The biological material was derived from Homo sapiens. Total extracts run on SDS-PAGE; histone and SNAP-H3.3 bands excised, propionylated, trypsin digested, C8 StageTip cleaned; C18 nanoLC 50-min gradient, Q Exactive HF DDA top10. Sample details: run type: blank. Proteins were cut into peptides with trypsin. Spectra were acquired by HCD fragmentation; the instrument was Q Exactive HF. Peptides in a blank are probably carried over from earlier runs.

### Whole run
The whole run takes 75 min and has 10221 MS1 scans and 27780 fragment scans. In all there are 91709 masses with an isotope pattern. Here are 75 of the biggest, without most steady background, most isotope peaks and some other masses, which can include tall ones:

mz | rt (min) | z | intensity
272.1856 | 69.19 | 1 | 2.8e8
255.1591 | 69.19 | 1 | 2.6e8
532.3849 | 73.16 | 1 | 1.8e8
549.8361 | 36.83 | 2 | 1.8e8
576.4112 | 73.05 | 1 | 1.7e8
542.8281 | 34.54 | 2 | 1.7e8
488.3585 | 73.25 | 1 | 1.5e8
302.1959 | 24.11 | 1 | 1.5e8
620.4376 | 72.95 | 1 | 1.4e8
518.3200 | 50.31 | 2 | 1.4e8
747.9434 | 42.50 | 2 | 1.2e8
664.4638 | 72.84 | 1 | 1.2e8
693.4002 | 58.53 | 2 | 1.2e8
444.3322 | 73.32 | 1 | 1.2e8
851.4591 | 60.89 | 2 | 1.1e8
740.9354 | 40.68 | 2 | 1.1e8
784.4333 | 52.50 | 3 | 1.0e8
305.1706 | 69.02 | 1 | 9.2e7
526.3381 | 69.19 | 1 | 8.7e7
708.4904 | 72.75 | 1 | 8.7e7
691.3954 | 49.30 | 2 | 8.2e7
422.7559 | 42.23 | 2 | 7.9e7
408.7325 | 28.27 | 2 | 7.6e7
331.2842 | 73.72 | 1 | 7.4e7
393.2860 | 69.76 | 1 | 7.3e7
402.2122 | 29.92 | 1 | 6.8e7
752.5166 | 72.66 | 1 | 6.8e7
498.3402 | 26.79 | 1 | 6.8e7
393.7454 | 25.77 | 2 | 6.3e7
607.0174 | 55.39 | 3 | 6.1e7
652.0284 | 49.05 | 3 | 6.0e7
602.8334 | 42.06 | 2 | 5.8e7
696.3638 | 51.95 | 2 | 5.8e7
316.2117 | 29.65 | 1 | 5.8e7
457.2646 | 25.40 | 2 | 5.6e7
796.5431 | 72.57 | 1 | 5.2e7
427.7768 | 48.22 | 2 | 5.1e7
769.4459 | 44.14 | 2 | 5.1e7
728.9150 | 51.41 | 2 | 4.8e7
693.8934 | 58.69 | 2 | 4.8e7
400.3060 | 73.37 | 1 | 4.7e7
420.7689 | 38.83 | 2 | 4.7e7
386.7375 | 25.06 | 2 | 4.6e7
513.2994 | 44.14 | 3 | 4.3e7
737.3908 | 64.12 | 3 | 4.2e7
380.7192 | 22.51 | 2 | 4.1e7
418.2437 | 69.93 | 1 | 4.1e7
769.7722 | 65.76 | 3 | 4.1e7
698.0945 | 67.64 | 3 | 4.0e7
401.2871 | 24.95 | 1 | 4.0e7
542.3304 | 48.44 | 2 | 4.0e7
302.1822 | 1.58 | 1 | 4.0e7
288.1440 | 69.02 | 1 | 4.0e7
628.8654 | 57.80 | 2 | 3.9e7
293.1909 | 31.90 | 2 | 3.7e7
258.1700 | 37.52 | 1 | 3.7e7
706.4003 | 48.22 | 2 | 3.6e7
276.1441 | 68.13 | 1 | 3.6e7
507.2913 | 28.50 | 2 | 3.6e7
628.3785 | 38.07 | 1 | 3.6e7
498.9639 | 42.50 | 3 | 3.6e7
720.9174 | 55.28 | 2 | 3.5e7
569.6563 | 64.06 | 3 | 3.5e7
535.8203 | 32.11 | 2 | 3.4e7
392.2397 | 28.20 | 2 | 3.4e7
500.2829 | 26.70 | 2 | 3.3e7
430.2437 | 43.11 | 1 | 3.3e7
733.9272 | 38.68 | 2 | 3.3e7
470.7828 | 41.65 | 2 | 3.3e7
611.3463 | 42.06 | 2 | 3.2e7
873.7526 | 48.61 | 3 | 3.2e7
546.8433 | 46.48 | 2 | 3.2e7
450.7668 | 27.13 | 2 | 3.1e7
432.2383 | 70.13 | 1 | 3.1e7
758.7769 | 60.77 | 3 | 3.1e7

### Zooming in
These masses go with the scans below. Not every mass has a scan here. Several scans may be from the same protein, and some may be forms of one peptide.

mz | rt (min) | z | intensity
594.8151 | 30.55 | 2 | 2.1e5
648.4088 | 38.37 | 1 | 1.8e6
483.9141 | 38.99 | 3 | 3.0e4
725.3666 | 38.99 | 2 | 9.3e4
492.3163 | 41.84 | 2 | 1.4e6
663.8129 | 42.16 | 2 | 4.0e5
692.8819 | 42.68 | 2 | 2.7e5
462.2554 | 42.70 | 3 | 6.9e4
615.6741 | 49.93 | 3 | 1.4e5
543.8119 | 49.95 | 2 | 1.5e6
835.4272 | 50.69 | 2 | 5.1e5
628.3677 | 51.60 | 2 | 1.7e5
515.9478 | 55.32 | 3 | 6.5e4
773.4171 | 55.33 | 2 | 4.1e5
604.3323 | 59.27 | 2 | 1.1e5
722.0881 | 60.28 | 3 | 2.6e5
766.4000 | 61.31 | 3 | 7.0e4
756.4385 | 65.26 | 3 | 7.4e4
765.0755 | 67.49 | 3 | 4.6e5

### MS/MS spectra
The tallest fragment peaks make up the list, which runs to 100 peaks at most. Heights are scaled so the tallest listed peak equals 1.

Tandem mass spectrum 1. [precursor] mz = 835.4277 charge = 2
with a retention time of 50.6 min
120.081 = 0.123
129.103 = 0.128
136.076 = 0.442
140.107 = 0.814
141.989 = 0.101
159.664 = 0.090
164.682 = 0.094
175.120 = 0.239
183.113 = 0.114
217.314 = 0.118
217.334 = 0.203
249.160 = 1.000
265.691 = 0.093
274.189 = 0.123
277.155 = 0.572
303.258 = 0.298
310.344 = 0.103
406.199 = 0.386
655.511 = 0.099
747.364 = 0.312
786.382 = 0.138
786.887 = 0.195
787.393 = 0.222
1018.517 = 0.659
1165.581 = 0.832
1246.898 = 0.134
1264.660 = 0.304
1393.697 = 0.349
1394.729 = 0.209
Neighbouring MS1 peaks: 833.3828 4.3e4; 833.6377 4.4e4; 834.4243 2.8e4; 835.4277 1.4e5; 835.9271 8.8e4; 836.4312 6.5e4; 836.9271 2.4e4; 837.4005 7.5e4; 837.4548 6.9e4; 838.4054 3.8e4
Assigned peaks: 175.120 = y1 +R | 274.189 = y2 +V | 747.364 = y6 | 1018.517 = y8 +K(+56.03)S | 1165.581 = y9 +F | 1264.660 = y10 +V | 1393.697 = y11 +E | 277.155 = b2 +YI | 406.199 = b3 +E | 249.160 = a2 | 120.081 = F immonium | 136.076 = Y immonium
Candidate: YIEVFK(+56.03)SSQEEVR
Conf.: probable
Source protein: Heterogeneous nuclear ribonucleoprotein F (HNRNPF, P52597)

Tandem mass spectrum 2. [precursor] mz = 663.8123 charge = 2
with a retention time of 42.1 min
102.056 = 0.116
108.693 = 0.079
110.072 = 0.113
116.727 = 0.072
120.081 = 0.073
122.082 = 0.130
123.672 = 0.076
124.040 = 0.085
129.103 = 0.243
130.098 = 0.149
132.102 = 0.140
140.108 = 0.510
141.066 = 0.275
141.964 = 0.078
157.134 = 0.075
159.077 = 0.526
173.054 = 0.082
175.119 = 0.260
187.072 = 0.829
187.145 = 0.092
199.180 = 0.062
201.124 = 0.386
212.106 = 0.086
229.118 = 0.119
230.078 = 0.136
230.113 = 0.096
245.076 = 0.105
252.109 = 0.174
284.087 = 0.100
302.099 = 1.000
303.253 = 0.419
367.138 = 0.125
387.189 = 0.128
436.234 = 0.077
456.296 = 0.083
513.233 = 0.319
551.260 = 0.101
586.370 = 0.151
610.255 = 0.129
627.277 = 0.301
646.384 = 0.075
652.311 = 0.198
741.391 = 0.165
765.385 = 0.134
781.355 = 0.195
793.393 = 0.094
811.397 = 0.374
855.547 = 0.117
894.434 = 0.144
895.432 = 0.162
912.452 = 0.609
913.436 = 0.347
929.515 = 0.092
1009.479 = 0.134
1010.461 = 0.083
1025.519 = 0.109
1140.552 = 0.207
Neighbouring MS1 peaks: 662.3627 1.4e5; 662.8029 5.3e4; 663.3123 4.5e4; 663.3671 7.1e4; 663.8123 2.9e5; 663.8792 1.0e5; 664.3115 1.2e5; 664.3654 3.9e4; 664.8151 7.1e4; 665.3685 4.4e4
Assigned peaks: 132.102 = y1 +L | 513.233 = y4 +HDE | 627.277 = y5 +N | 811.397 = y6 +K(+56.03) | 912.452 = y7 +T | 1025.519 = y8 +L | 1140.552 = y9 +D | 187.072 = b2 +GE | 302.099 = b3 +D | 610.255 = y5-NH3 | 793.393 = y6-H2O | 894.434 = y7-H2O | 895.432 = y7-NH3 | 284.087 = b3-H2O | 159.077 = a2 | 201.124 = int DL-CO | 229.118 = int DL | 245.076 = int ED | 252.109 = int NH | 367.138 = int NHD | 436.234 = int K(+56.03)NH | 551.260 = int K(+56.03)NHD | 102.056 = E immonium | 110.072 = H immonium
Candidate: GEDLTK(+56.03)NHDEL
Conf.: probable
Source protein: Reticulocalbin-1 (RCN1, Q15293)

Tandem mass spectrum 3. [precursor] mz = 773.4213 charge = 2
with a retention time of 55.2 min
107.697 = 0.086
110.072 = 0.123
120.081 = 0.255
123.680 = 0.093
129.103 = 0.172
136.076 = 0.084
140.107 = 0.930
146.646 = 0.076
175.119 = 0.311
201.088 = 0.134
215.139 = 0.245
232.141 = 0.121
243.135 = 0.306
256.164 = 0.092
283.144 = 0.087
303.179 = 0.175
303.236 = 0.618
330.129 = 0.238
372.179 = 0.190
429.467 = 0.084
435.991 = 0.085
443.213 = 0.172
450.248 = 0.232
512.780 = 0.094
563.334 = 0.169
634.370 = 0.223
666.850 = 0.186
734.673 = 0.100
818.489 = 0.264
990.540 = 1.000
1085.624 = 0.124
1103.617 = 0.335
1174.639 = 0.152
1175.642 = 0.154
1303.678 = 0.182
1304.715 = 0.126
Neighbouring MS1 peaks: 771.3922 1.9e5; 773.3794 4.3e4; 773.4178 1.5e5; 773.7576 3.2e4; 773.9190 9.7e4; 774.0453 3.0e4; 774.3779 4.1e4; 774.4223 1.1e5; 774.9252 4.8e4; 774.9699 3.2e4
Assigned peaks: 175.119 = y1 +R | 232.141 = y2 +G | 303.179 = y3 +A | 450.248 = y4 +F | 563.334 = y5 +I | 634.370 = y6 +A | 818.489 = y7 +K(+56.03) | 990.540 = y9 +GD | 1103.617 = y10 +L | 243.135 = b2 +IE | 372.179 = b3 +E | 443.213 = b4 +A | 1085.624 = y10-H2O | 215.139 = a2 | 201.088 = int EA | 256.164 = int K(+56.03)A | 330.129 = int EEA | 120.081 = F immonium
Candidate: IEEALGDK(+56.03)AIFAGR
Conf.: probable
Source protein: Beta-enolase (ENO3, P13929)

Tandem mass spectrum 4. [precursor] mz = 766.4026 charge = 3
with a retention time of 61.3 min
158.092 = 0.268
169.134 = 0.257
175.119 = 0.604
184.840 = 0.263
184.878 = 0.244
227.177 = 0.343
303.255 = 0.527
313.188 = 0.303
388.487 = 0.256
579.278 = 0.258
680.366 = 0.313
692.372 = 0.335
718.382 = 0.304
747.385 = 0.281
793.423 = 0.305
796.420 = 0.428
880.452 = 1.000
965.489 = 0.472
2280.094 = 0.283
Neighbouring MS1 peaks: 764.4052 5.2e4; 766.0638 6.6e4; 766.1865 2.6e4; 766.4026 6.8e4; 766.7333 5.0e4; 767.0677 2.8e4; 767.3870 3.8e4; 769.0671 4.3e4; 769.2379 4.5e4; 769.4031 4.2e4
Assigned peaks: 175.119 = y1 +R | 692.372 = y5 | 793.423 = y6 +T | 880.452 = y7 +S | 718.382 = b5 | 158.092 = y1-NH3 | 313.188 = int K(+56.03)Q
Candidate: YEK(+56.03)QLAQIDGTLSTIEFQR at M+1
Conf.: possible
Source protein: Charged multivesicular body protein 4b (CHMP4B, Q9H444), if the peptide is right

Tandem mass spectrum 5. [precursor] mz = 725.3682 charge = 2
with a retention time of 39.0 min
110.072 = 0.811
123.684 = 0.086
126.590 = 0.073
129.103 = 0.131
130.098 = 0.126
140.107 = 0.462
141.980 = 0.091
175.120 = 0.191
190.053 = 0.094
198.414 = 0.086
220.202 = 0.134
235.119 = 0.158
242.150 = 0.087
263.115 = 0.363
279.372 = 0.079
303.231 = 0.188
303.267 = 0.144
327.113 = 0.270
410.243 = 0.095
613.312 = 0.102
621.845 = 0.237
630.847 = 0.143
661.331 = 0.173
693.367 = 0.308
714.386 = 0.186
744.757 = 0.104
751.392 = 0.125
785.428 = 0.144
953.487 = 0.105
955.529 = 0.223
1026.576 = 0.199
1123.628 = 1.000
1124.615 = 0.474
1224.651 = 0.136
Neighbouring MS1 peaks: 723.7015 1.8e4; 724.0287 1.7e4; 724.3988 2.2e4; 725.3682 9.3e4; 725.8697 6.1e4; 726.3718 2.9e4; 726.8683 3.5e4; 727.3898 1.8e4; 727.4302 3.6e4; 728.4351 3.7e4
Assigned peaks: 175.120 = y1 +R | 714.386 = y8 | 785.428 = y9 +A | 955.529 = y11 +GL | 1026.576 = y12 +A | 1123.628 = y13 +P | 630.847 = y14 2+ +H | 190.053 = b1 +(+42.01)-M(+15.99) | 327.113 = b2 +H | 621.845 = y14-H2O 2+ | 263.115 = b2-CH4SO | 693.367 = precursor-CH4SO 2+ | 235.119 = int HP | 242.150 = int AGL | 410.243 = int PAGLA | 110.072 = H immonium
Candidate: (+42.01)-M(+15.99)HPAGLAAAAAGTPR
Conf.: confident
Source protein: Protein YIF1B (YIF1B, Q5BJH7)

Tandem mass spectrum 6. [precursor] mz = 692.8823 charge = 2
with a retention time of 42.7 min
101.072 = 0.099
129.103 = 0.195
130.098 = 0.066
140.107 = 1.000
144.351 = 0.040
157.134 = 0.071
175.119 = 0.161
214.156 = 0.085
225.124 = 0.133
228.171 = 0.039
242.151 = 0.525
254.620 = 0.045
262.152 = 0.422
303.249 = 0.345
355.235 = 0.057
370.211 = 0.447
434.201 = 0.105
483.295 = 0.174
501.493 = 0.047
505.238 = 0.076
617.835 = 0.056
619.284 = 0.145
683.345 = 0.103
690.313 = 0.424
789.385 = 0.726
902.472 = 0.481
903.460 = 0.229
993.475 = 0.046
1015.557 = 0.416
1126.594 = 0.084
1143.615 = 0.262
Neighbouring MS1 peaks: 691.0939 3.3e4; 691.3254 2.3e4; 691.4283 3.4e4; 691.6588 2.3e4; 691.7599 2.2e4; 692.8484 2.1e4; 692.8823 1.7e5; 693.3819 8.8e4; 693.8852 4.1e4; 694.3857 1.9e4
Assigned peaks: 175.119 = y1 +R | 262.152 = y2 +S | 434.201 = y4 +GD | 505.238 = y5 +A | 619.284 = y6 +N | 690.313 = y7 +A | 789.385 = y8 +V | 902.472 = y9 +I | 1015.557 = y10 +L | 1143.615 = y11 +Q | 242.151 = b2 +GK(+56.03) | 370.211 = b3 +Q | 483.295 = b4 +L | 1126.594 = y11-NH3 | 225.124 = b2-NH3 | 214.156 = a2 | 355.235 = int QLI | 101.072 = Q immonium
Candidate: GK(+56.03)QLIVANAGDSR
Conf.: probable
Source protein: Protein phosphatase 1G (PPM1G, O15355)

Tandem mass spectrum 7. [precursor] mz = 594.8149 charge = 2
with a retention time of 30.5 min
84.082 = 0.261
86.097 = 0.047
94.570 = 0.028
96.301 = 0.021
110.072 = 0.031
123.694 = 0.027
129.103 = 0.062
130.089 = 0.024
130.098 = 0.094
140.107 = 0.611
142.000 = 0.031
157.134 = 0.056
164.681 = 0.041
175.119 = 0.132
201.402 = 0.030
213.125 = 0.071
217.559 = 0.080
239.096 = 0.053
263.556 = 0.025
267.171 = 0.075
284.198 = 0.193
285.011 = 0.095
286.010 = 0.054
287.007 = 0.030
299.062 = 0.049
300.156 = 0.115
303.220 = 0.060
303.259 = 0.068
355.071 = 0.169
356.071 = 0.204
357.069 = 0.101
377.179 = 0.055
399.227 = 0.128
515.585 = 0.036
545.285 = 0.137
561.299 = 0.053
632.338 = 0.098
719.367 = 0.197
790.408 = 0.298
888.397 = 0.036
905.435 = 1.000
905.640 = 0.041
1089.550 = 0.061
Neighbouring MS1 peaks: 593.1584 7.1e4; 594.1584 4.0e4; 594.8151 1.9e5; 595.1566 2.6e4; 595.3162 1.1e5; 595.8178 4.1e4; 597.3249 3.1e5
Assigned peaks: 175.119 = y1 +R | 377.179 = y3 +SD | 561.299 = y4 +K(+56.03) | 632.338 = y5 +A | 719.367 = y6 +S | 790.408 = y7 +A | 905.435 = y8 +D | 1089.550 = y9 +K(+56.03) | 545.285 = y9 2+ | 284.198 = b2 +VK(+56.03) | 399.227 = b3 +D | 888.397 = y8-NH3 | 267.171 = b2-NH3 | 300.156 = int K(+56.03)D
Candidate: VK(+56.03)DASAK(+56.03)SDR
Conf.: probable
Source protein: Sorting nexin-6 (SNX6, Q9UNH7)

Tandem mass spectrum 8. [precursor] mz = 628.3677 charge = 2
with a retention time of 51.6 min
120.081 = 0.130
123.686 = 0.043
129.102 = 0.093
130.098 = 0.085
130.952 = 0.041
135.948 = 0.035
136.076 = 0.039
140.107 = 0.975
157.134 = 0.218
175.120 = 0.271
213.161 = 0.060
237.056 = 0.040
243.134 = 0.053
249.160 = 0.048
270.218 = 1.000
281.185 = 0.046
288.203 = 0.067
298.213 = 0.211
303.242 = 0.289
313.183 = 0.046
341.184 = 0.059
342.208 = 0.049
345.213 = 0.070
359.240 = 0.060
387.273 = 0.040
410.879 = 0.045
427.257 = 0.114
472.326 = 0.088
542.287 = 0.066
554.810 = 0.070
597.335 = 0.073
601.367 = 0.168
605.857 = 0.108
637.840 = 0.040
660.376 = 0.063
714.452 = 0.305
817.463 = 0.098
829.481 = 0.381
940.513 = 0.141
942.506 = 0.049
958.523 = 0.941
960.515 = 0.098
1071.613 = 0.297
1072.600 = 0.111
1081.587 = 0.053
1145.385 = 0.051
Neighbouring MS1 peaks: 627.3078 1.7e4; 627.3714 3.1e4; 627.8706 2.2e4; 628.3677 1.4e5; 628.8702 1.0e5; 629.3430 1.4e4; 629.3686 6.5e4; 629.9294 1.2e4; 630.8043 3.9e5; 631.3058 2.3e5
Assigned peaks: 175.120 = y1 +R | 359.240 = y2 +K(+56.03) | 472.326 = y3 +L | 601.367 = y4 +E | 714.452 = y5 +L | 829.481 = y6 +D | 958.523 = y7 +E | 1071.613 = y8 +L | 298.213 = b2 +K(+56.03)L | 427.257 = b3 +E | 542.287 = b4 +D | 940.513 = y7-H2O | 281.185 = b2-NH3 | 157.134 = a1 | 270.218 = a2 | 243.134 = int LE
Candidate: K(+56.03)LEDLELK(+56.03)R
Conf.: probable
Source protein: Serine/threonine-protein phosphatase 2A 56 kDa regulatory subunit epsilon isoform (PPP2R5E, Q16537)

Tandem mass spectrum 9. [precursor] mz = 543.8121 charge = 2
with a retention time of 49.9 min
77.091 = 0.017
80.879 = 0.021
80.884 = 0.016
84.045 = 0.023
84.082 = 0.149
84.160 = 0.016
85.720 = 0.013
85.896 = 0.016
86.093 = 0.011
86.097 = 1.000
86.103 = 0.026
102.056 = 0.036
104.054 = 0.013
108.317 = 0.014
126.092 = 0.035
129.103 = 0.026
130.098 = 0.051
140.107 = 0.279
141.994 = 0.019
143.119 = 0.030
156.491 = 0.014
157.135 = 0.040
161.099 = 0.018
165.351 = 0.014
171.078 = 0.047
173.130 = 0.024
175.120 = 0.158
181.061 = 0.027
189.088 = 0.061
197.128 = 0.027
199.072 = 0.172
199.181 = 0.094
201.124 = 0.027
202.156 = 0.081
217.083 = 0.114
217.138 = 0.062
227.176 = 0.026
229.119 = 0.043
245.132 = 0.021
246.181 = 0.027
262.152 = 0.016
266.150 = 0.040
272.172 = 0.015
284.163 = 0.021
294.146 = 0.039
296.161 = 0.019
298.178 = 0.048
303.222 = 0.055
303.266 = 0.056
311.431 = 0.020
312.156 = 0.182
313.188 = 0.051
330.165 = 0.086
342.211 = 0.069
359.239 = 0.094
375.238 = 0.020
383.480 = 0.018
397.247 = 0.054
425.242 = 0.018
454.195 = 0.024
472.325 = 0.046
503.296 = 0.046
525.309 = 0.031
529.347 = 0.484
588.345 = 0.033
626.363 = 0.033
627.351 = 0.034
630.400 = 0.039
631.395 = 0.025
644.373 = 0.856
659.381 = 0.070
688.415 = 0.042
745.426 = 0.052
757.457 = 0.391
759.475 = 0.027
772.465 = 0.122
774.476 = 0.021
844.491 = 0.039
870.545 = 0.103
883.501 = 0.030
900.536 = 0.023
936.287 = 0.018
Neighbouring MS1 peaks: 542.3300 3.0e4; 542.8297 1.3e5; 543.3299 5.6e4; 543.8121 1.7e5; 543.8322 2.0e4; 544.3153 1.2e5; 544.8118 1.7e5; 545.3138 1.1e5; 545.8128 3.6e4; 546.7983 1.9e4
Assigned peaks: 175.120 = y1 +R | 359.239 = y2 +K(+56.03) | 472.325 = y3 +I | 529.347 = y4 +G | 644.373 = y5 +D | 757.457 = y6 +I | 870.545 = y7 +L | 217.083 = b2 +ES | 330.165 = b3 +L | 342.211 = y2-NH3 | 626.363 = y5-H2O | 627.351 = y5-NH3 | 199.072 = b2-H2O | 312.156 = b3-H2O | 425.242 = b4-H2O | 102.056 = a1 | 189.088 = a2 | 173.130 = int SL-CO | 199.181 = int LI-CO | 201.124 = int SL | 227.176 = int LI | 229.119 = int ID | 84.045 = E-H2O immonium | 86.097 = L/I immonium
Candidate: ESLIDGIK(+56.03)R
Conf.: probable
Source protein: Adenosylhomocysteinase (AHCY, P23526) (or a close relative)

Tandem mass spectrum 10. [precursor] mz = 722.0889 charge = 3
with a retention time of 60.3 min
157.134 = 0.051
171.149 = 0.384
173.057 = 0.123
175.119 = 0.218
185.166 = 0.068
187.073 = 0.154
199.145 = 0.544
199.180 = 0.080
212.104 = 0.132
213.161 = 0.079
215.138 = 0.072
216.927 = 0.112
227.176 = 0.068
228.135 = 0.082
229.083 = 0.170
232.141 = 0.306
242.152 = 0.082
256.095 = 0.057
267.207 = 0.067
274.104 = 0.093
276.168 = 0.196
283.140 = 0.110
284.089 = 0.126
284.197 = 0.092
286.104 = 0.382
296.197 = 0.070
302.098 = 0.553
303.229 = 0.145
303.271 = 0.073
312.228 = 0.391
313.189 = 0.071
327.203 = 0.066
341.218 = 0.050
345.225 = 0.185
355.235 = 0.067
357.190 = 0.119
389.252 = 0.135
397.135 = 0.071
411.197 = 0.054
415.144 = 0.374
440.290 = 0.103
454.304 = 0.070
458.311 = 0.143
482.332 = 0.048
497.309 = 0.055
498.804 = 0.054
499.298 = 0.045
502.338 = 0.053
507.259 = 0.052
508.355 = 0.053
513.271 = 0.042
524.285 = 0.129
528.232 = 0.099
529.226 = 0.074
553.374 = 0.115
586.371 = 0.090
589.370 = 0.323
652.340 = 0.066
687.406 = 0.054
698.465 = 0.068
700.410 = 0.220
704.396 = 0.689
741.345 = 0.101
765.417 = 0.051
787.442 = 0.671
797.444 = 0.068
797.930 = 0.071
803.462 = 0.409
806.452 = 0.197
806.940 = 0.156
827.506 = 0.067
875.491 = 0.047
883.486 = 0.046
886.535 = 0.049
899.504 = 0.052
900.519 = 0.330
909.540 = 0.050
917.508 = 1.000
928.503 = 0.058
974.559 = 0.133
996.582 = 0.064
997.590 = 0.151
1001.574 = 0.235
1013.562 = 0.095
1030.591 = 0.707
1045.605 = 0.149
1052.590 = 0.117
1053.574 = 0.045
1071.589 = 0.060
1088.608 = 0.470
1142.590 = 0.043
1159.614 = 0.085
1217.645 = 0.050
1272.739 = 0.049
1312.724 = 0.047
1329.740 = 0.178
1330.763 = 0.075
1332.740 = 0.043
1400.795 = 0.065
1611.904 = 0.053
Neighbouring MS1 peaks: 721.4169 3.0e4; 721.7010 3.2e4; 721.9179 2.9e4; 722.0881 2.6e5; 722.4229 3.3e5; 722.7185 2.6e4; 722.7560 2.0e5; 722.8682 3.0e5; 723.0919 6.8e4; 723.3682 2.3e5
Assigned peaks: 175.119 = y1 +R | 232.141 = y2 +G | 345.225 = y3 +L | 458.311 = y4 +L | 586.371 = y5 +Q | 700.410 = y6 +N | 787.442 = y7 +S | 900.519 = y8 +L | 1001.574 = y9 +T | 1088.608 = y10 +S | 1272.739 = y11 +K(+56.03) | 1329.740 = y12 +G | 1400.795 = y13 +A | 1611.904 = y15 +PN | 806.452 = y15 2+ | 199.145 = b2 +VV | 312.228 = b3 +L | 482.332 = b5 +LG | 553.374 = b6 +A | 883.486 = y8-NH3 | 1071.589 = y10-NH3 | 1312.724 = y12-NH3 | 797.444 = y15-H2O 2+ | 797.930 = y15-NH3 2+ | 974.559 = y19-H2O 2+ | 875.491 = b10-NH3 | 171.149 = a2 | 242.152 = int LGA | 283.140 = int APN | 284.197 = int LLG | 313.189 = int AGK(+56.03) | 355.235 = int QLL | 524.285 = int PNAGK(+56.03)
Candidate: VVLLGAPNAGK(+56.03)STLSNQLLGR
Conf.: probable
Source protein: GTPase Era, mitochondrial (ERAL1, O75616)

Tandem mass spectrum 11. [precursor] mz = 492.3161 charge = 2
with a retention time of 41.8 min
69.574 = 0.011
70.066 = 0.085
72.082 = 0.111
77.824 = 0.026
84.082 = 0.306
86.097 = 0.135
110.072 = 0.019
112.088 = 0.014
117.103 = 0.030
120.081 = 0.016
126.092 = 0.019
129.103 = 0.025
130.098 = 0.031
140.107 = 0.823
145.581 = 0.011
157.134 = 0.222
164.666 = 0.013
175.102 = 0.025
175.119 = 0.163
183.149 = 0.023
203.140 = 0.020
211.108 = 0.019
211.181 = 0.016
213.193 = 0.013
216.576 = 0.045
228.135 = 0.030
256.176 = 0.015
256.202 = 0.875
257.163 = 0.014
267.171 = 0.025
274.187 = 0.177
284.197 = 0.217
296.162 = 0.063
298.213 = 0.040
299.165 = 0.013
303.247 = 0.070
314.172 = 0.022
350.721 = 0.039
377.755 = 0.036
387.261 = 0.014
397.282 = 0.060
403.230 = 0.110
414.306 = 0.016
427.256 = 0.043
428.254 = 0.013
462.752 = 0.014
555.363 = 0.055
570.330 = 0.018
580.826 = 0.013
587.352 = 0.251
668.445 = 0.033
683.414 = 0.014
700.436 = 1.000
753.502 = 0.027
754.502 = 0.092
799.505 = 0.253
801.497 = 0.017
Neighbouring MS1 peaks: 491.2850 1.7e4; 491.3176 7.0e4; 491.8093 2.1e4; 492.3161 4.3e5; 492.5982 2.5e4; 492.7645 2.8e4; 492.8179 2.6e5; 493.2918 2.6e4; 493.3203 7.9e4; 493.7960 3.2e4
Assigned peaks: 175.119 = y1 +R | 274.187 = y2 +V | 403.230 = y3 +E | 587.352 = y4 +K(+56.03) | 700.436 = y5 +L | 350.721 = y5 2+ | 799.505 = y6 +V | 284.197 = b2 +K(+56.03)V | 397.282 = b3 +L | 256.176 = y2-H2O | 257.163 = y2-NH3 | 570.330 = y4-NH3 | 683.414 = y5-NH3 | 267.171 = b2-NH3 | 157.134 = a1 | 256.202 = a2 | 296.162 = int K(+56.03)E-H2O | 298.213 = int LK(+56.03) | 314.172 = int K(+56.03)E | 427.256 = int LK(+56.03)E | 72.082 = V immonium | 86.097 = L/I immonium | 112.088 = R-NH3 immonium
Candidate: K(+56.03)VLK(+56.03)EVR
Conf.: probable
Source protein: ADP-ribosylation factor GTPase-activating protein 1 (ARFGAP1, Q8N6T3)

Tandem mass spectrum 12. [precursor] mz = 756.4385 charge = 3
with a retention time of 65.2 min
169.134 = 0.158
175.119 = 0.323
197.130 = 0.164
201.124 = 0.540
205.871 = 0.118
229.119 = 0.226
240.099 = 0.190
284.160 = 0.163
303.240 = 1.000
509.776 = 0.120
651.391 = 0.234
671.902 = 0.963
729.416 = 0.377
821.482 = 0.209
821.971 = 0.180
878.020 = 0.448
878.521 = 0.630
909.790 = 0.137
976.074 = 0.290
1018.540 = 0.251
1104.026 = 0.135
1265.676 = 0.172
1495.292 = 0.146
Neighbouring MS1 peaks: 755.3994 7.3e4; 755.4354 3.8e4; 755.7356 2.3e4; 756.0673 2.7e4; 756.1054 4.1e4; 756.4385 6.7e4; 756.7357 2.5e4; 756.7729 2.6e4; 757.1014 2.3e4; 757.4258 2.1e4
Assigned peaks: 175.119 = y1 +R | 671.902 = y13 2+ | 729.416 = y14 2+ +D | 821.482 = y15 2+ +K(+56.03) | 878.020 = y16 2+ +L | 976.074 = y18 2+ +PV | 229.119 = b2 +DI | 201.124 = a2 | 169.134 = int PV-CO | 197.130 = int PV | 284.160 = int SPV | 878.521 = y16 2+ 13C
Candidate: DISPVLK(+56.03)DPASFRAAIGLLAR at M+1
Conf.: possible
Source protein: Adenine phosphoribosyltransferase (APRT, P07741), if the peptide is right

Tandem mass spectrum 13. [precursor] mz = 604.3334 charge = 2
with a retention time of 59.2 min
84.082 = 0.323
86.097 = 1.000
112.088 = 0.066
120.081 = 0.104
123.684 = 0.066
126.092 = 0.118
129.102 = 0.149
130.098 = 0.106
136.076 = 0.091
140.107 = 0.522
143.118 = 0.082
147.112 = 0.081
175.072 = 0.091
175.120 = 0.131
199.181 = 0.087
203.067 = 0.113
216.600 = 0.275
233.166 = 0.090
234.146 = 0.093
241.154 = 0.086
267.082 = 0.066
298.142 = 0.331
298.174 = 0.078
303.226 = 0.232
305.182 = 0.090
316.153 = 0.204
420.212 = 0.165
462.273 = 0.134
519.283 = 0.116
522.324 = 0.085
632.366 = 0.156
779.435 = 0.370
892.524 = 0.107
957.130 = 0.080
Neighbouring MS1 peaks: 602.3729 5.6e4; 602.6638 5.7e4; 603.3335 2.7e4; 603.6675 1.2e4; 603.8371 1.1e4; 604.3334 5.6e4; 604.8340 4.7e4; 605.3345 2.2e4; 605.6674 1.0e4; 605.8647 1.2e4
Assigned peaks: 147.112 = y1 +K | 234.146 = y2 +S | 305.182 = y3 +A | 420.212 = y4 +D | 519.283 = y5 +V | 632.366 = y6 +L | 779.435 = y7 +F | 892.524 = y8 +I | 203.067 = b2 +DS | 316.153 = b3 +L | 129.102 = y1-H2O | 298.142 = b3-H2O | 175.072 = a2 | 84.082 = K-NH3 immonium | 86.097 = L/I immonium | 120.081 = F immonium
Candidate: DSLIFLVDASK
Conf.: confident
Source protein: X-ray repair cross-complementing protein 6 (XRCC6, P12956)

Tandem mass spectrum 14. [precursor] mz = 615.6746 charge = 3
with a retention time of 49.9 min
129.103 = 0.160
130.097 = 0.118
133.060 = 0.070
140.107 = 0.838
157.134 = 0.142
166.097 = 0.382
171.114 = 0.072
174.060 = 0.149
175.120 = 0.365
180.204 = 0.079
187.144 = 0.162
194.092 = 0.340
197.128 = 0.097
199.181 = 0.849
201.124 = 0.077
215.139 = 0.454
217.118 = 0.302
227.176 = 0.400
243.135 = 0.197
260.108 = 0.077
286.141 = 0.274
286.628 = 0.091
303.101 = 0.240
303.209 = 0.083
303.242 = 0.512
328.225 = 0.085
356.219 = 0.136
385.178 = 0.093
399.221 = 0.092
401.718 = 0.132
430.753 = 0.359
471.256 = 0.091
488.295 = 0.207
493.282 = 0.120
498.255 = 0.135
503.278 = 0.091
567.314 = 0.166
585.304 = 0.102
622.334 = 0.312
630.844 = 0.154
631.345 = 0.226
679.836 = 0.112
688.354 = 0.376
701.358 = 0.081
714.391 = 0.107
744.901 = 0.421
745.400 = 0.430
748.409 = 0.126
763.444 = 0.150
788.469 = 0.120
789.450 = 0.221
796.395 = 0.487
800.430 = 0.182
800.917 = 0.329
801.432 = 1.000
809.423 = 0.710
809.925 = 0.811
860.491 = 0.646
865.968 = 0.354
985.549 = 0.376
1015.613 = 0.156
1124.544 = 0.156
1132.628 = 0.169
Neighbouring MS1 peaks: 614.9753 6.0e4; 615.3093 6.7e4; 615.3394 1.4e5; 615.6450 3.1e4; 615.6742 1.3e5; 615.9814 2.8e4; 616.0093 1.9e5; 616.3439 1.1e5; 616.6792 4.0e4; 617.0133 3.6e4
Assigned peaks: 175.120 = y1 +R | 303.209 = y2 +K | 488.295 = y4 +GQ | 801.432 = y7 +GQQ | 985.549 = y8 +K(+56.03) | 493.282 = y8 2+ | 1132.628 = y9 +F | 630.844 = y10 2+ +Q | 688.354 = y11 2+ +D | 744.901 = y12 2+ +L | 809.423 = y13 2+ +E | 865.968 = y14 2+ +L | 227.176 = b2 +IL | 356.219 = b3 +E | 622.334 = y10-NH3 2+ | 679.836 = y11-NH3 2+ | 800.917 = y13-NH3 2+ | 199.181 = a2 | 328.225 = a3 | 215.139 = int LE-CO | 243.135 = int LE | 631.345 = y10 2+ 13C | 745.400 = y12 2+ 13C | 809.925 = y13 2+ 13C
Candidate: ILELDQFK(+56.03)GQQGQKR at M+1
Conf.: probable
Source protein: X-ray repair cross-complementing protein 6 (XRCC6, P12956)

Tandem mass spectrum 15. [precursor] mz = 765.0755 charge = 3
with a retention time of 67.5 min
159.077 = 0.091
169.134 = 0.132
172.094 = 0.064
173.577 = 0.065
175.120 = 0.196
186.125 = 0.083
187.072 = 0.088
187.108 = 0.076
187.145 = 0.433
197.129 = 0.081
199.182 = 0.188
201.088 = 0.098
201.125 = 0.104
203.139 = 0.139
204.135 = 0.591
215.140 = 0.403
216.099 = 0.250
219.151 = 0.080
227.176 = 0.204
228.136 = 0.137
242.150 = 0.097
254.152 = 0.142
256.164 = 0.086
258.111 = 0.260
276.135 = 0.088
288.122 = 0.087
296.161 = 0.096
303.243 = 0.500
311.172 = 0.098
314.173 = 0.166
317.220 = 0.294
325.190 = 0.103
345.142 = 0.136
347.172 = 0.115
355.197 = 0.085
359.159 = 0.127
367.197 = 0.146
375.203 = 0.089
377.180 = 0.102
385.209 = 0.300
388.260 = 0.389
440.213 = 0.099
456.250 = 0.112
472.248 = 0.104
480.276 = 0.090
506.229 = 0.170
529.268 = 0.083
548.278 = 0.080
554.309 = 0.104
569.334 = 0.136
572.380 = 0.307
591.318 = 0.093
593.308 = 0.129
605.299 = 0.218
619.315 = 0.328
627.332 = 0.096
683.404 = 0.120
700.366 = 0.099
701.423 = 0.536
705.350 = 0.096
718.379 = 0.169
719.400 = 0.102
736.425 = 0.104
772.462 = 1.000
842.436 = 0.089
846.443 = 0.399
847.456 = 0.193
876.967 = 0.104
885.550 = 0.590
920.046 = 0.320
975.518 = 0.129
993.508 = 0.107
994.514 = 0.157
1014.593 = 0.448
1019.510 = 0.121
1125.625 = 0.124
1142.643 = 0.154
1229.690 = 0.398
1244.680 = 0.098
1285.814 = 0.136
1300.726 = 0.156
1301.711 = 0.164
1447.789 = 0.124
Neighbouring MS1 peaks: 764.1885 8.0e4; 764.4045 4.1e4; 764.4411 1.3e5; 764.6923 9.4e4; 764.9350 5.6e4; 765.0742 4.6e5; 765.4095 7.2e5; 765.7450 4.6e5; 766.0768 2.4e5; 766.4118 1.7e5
Assigned peaks: 204.135 = y2 +GK | 317.220 = y3 +L | 388.260 = y4 +A | 572.380 = y5 +K(+56.03) | 701.423 = y6 +E | 772.462 = y7 +A | 885.550 = y8 +L | 1014.593 = y9 +E | 1142.643 = y10 +Q | 1229.690 = y11 +S | 1300.726 = y12 +A | 1447.789 = y13 +F | 215.140 = b2 +IT | 472.248 = b5 +GEA | 619.315 = b6 +F | 718.379 = b7 +V | 846.443 = b8 +Q | 993.508 = b9 +F | 186.125 = y2-H2O | 187.108 = y2-NH3 | 683.404 = y6-H2O | 1125.625 = y10-NH3 | 197.129 = b2-H2O | 254.152 = b3-H2O | 700.366 = b7-H2O | 975.518 = b9-H2O | 187.145 = a2 | 591.318 = a6 | 159.077 = int TG | 187.072 = int GE | 201.088 = int EA | 216.099 = int SQ | 228.136 = int VQ | 242.150 = int ALG | 258.111 = int QE | 276.135 = int QF | 288.122 = int TGE | 296.161 = int EK(+56.03)-H2O | 314.173 = int EK(+56.03) | 345.142 = int SQE | 347.172 = int QFA | 359.159 = int TGEA | 367.197 = int AEK(+56.03)-H2O | 375.203 = int FVQ | 385.209 = int AEK(+56.03) | 456.250 = int AEK(+56.03)A
Candidate: ITGEAFVQFASQELAEK(+56.03)ALGK
Conf.: probable
Source protein: Heterogeneous nuclear ribonucleoprotein F (HNRNPF, P52597)

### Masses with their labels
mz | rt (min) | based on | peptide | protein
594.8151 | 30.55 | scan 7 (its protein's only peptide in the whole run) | VK(+56.03)DASAK(+56.03)SDR | SNX6 (rests on one peptide)
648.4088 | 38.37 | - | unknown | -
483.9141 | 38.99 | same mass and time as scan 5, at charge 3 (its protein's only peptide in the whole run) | (+42.01)-M(+15.99)HPAGLAAAAAGTPR | YIF1B (rests on one peptide)
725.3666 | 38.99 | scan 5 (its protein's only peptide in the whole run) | (+42.01)-M(+15.99)HPAGLAAAAAGTPR | YIF1B (rests on one peptide)
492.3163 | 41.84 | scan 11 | K(+56.03)VLK(+56.03)EVR | ARFGAP1
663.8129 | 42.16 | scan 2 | GEDLTK(+56.03)NHDEL | RCN1
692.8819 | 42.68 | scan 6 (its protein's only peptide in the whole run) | GK(+56.03)QLIVANAGDSR | PPM1G (rests on one peptide)
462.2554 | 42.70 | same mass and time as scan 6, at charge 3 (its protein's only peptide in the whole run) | GK(+56.03)QLIVANAGDSR | PPM1G (rests on one peptide)
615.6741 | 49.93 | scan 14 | ILELDQFK(+56.03)GQQGQKR at M+1 | XRCC6
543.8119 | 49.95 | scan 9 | ESLIDGIK(+56.03)R | AHCY (or a close relative)
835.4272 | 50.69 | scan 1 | YIEVFK(+56.03)SSQEEVR | HNRNPF
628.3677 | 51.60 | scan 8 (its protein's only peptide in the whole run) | K(+56.03)LEDLELK(+56.03)R | PPP2R5E (rests on one peptide)
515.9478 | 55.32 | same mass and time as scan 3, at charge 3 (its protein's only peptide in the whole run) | IEEALGDK(+56.03)AIFAGR | ENO3 (rests on one peptide)
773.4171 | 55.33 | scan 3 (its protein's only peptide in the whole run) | IEEALGDK(+56.03)AIFAGR | ENO3 (rests on one peptide)
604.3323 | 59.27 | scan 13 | DSLIFLVDASK | XRCC6
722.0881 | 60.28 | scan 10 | VVLLGAPNAGK(+56.03)STLSNQLLGR | ERAL1
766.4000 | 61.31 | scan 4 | YEK(+56.03)QLAQIDGTLSTIEFQR at M+1 (only a guess) | CHMP4B, if the peptide is right
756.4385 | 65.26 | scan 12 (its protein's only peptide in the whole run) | DISPVLK(+56.03)DPASFRAAIGLLAR at M+1 (only a guess) | APRT, if the peptide is right (rests on one peptide)
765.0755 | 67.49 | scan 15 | ITGEAFVQFASQELAEK(+56.03)ALGK | HNRNPF

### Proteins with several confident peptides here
- Scans 1 and 15: 2 peptides of Heterogeneous nuclear ribonucleoprotein F (HNRNPF, P52597). These scans cover residues 151-171 and 180-192 of its 415 residues.
- Scans 13 and 14: 2 peptides of X-ray repair cross-complementing protein 6 (XRCC6, P12956). These scans cover residues 36-46 and 116-130 of its 609 residues.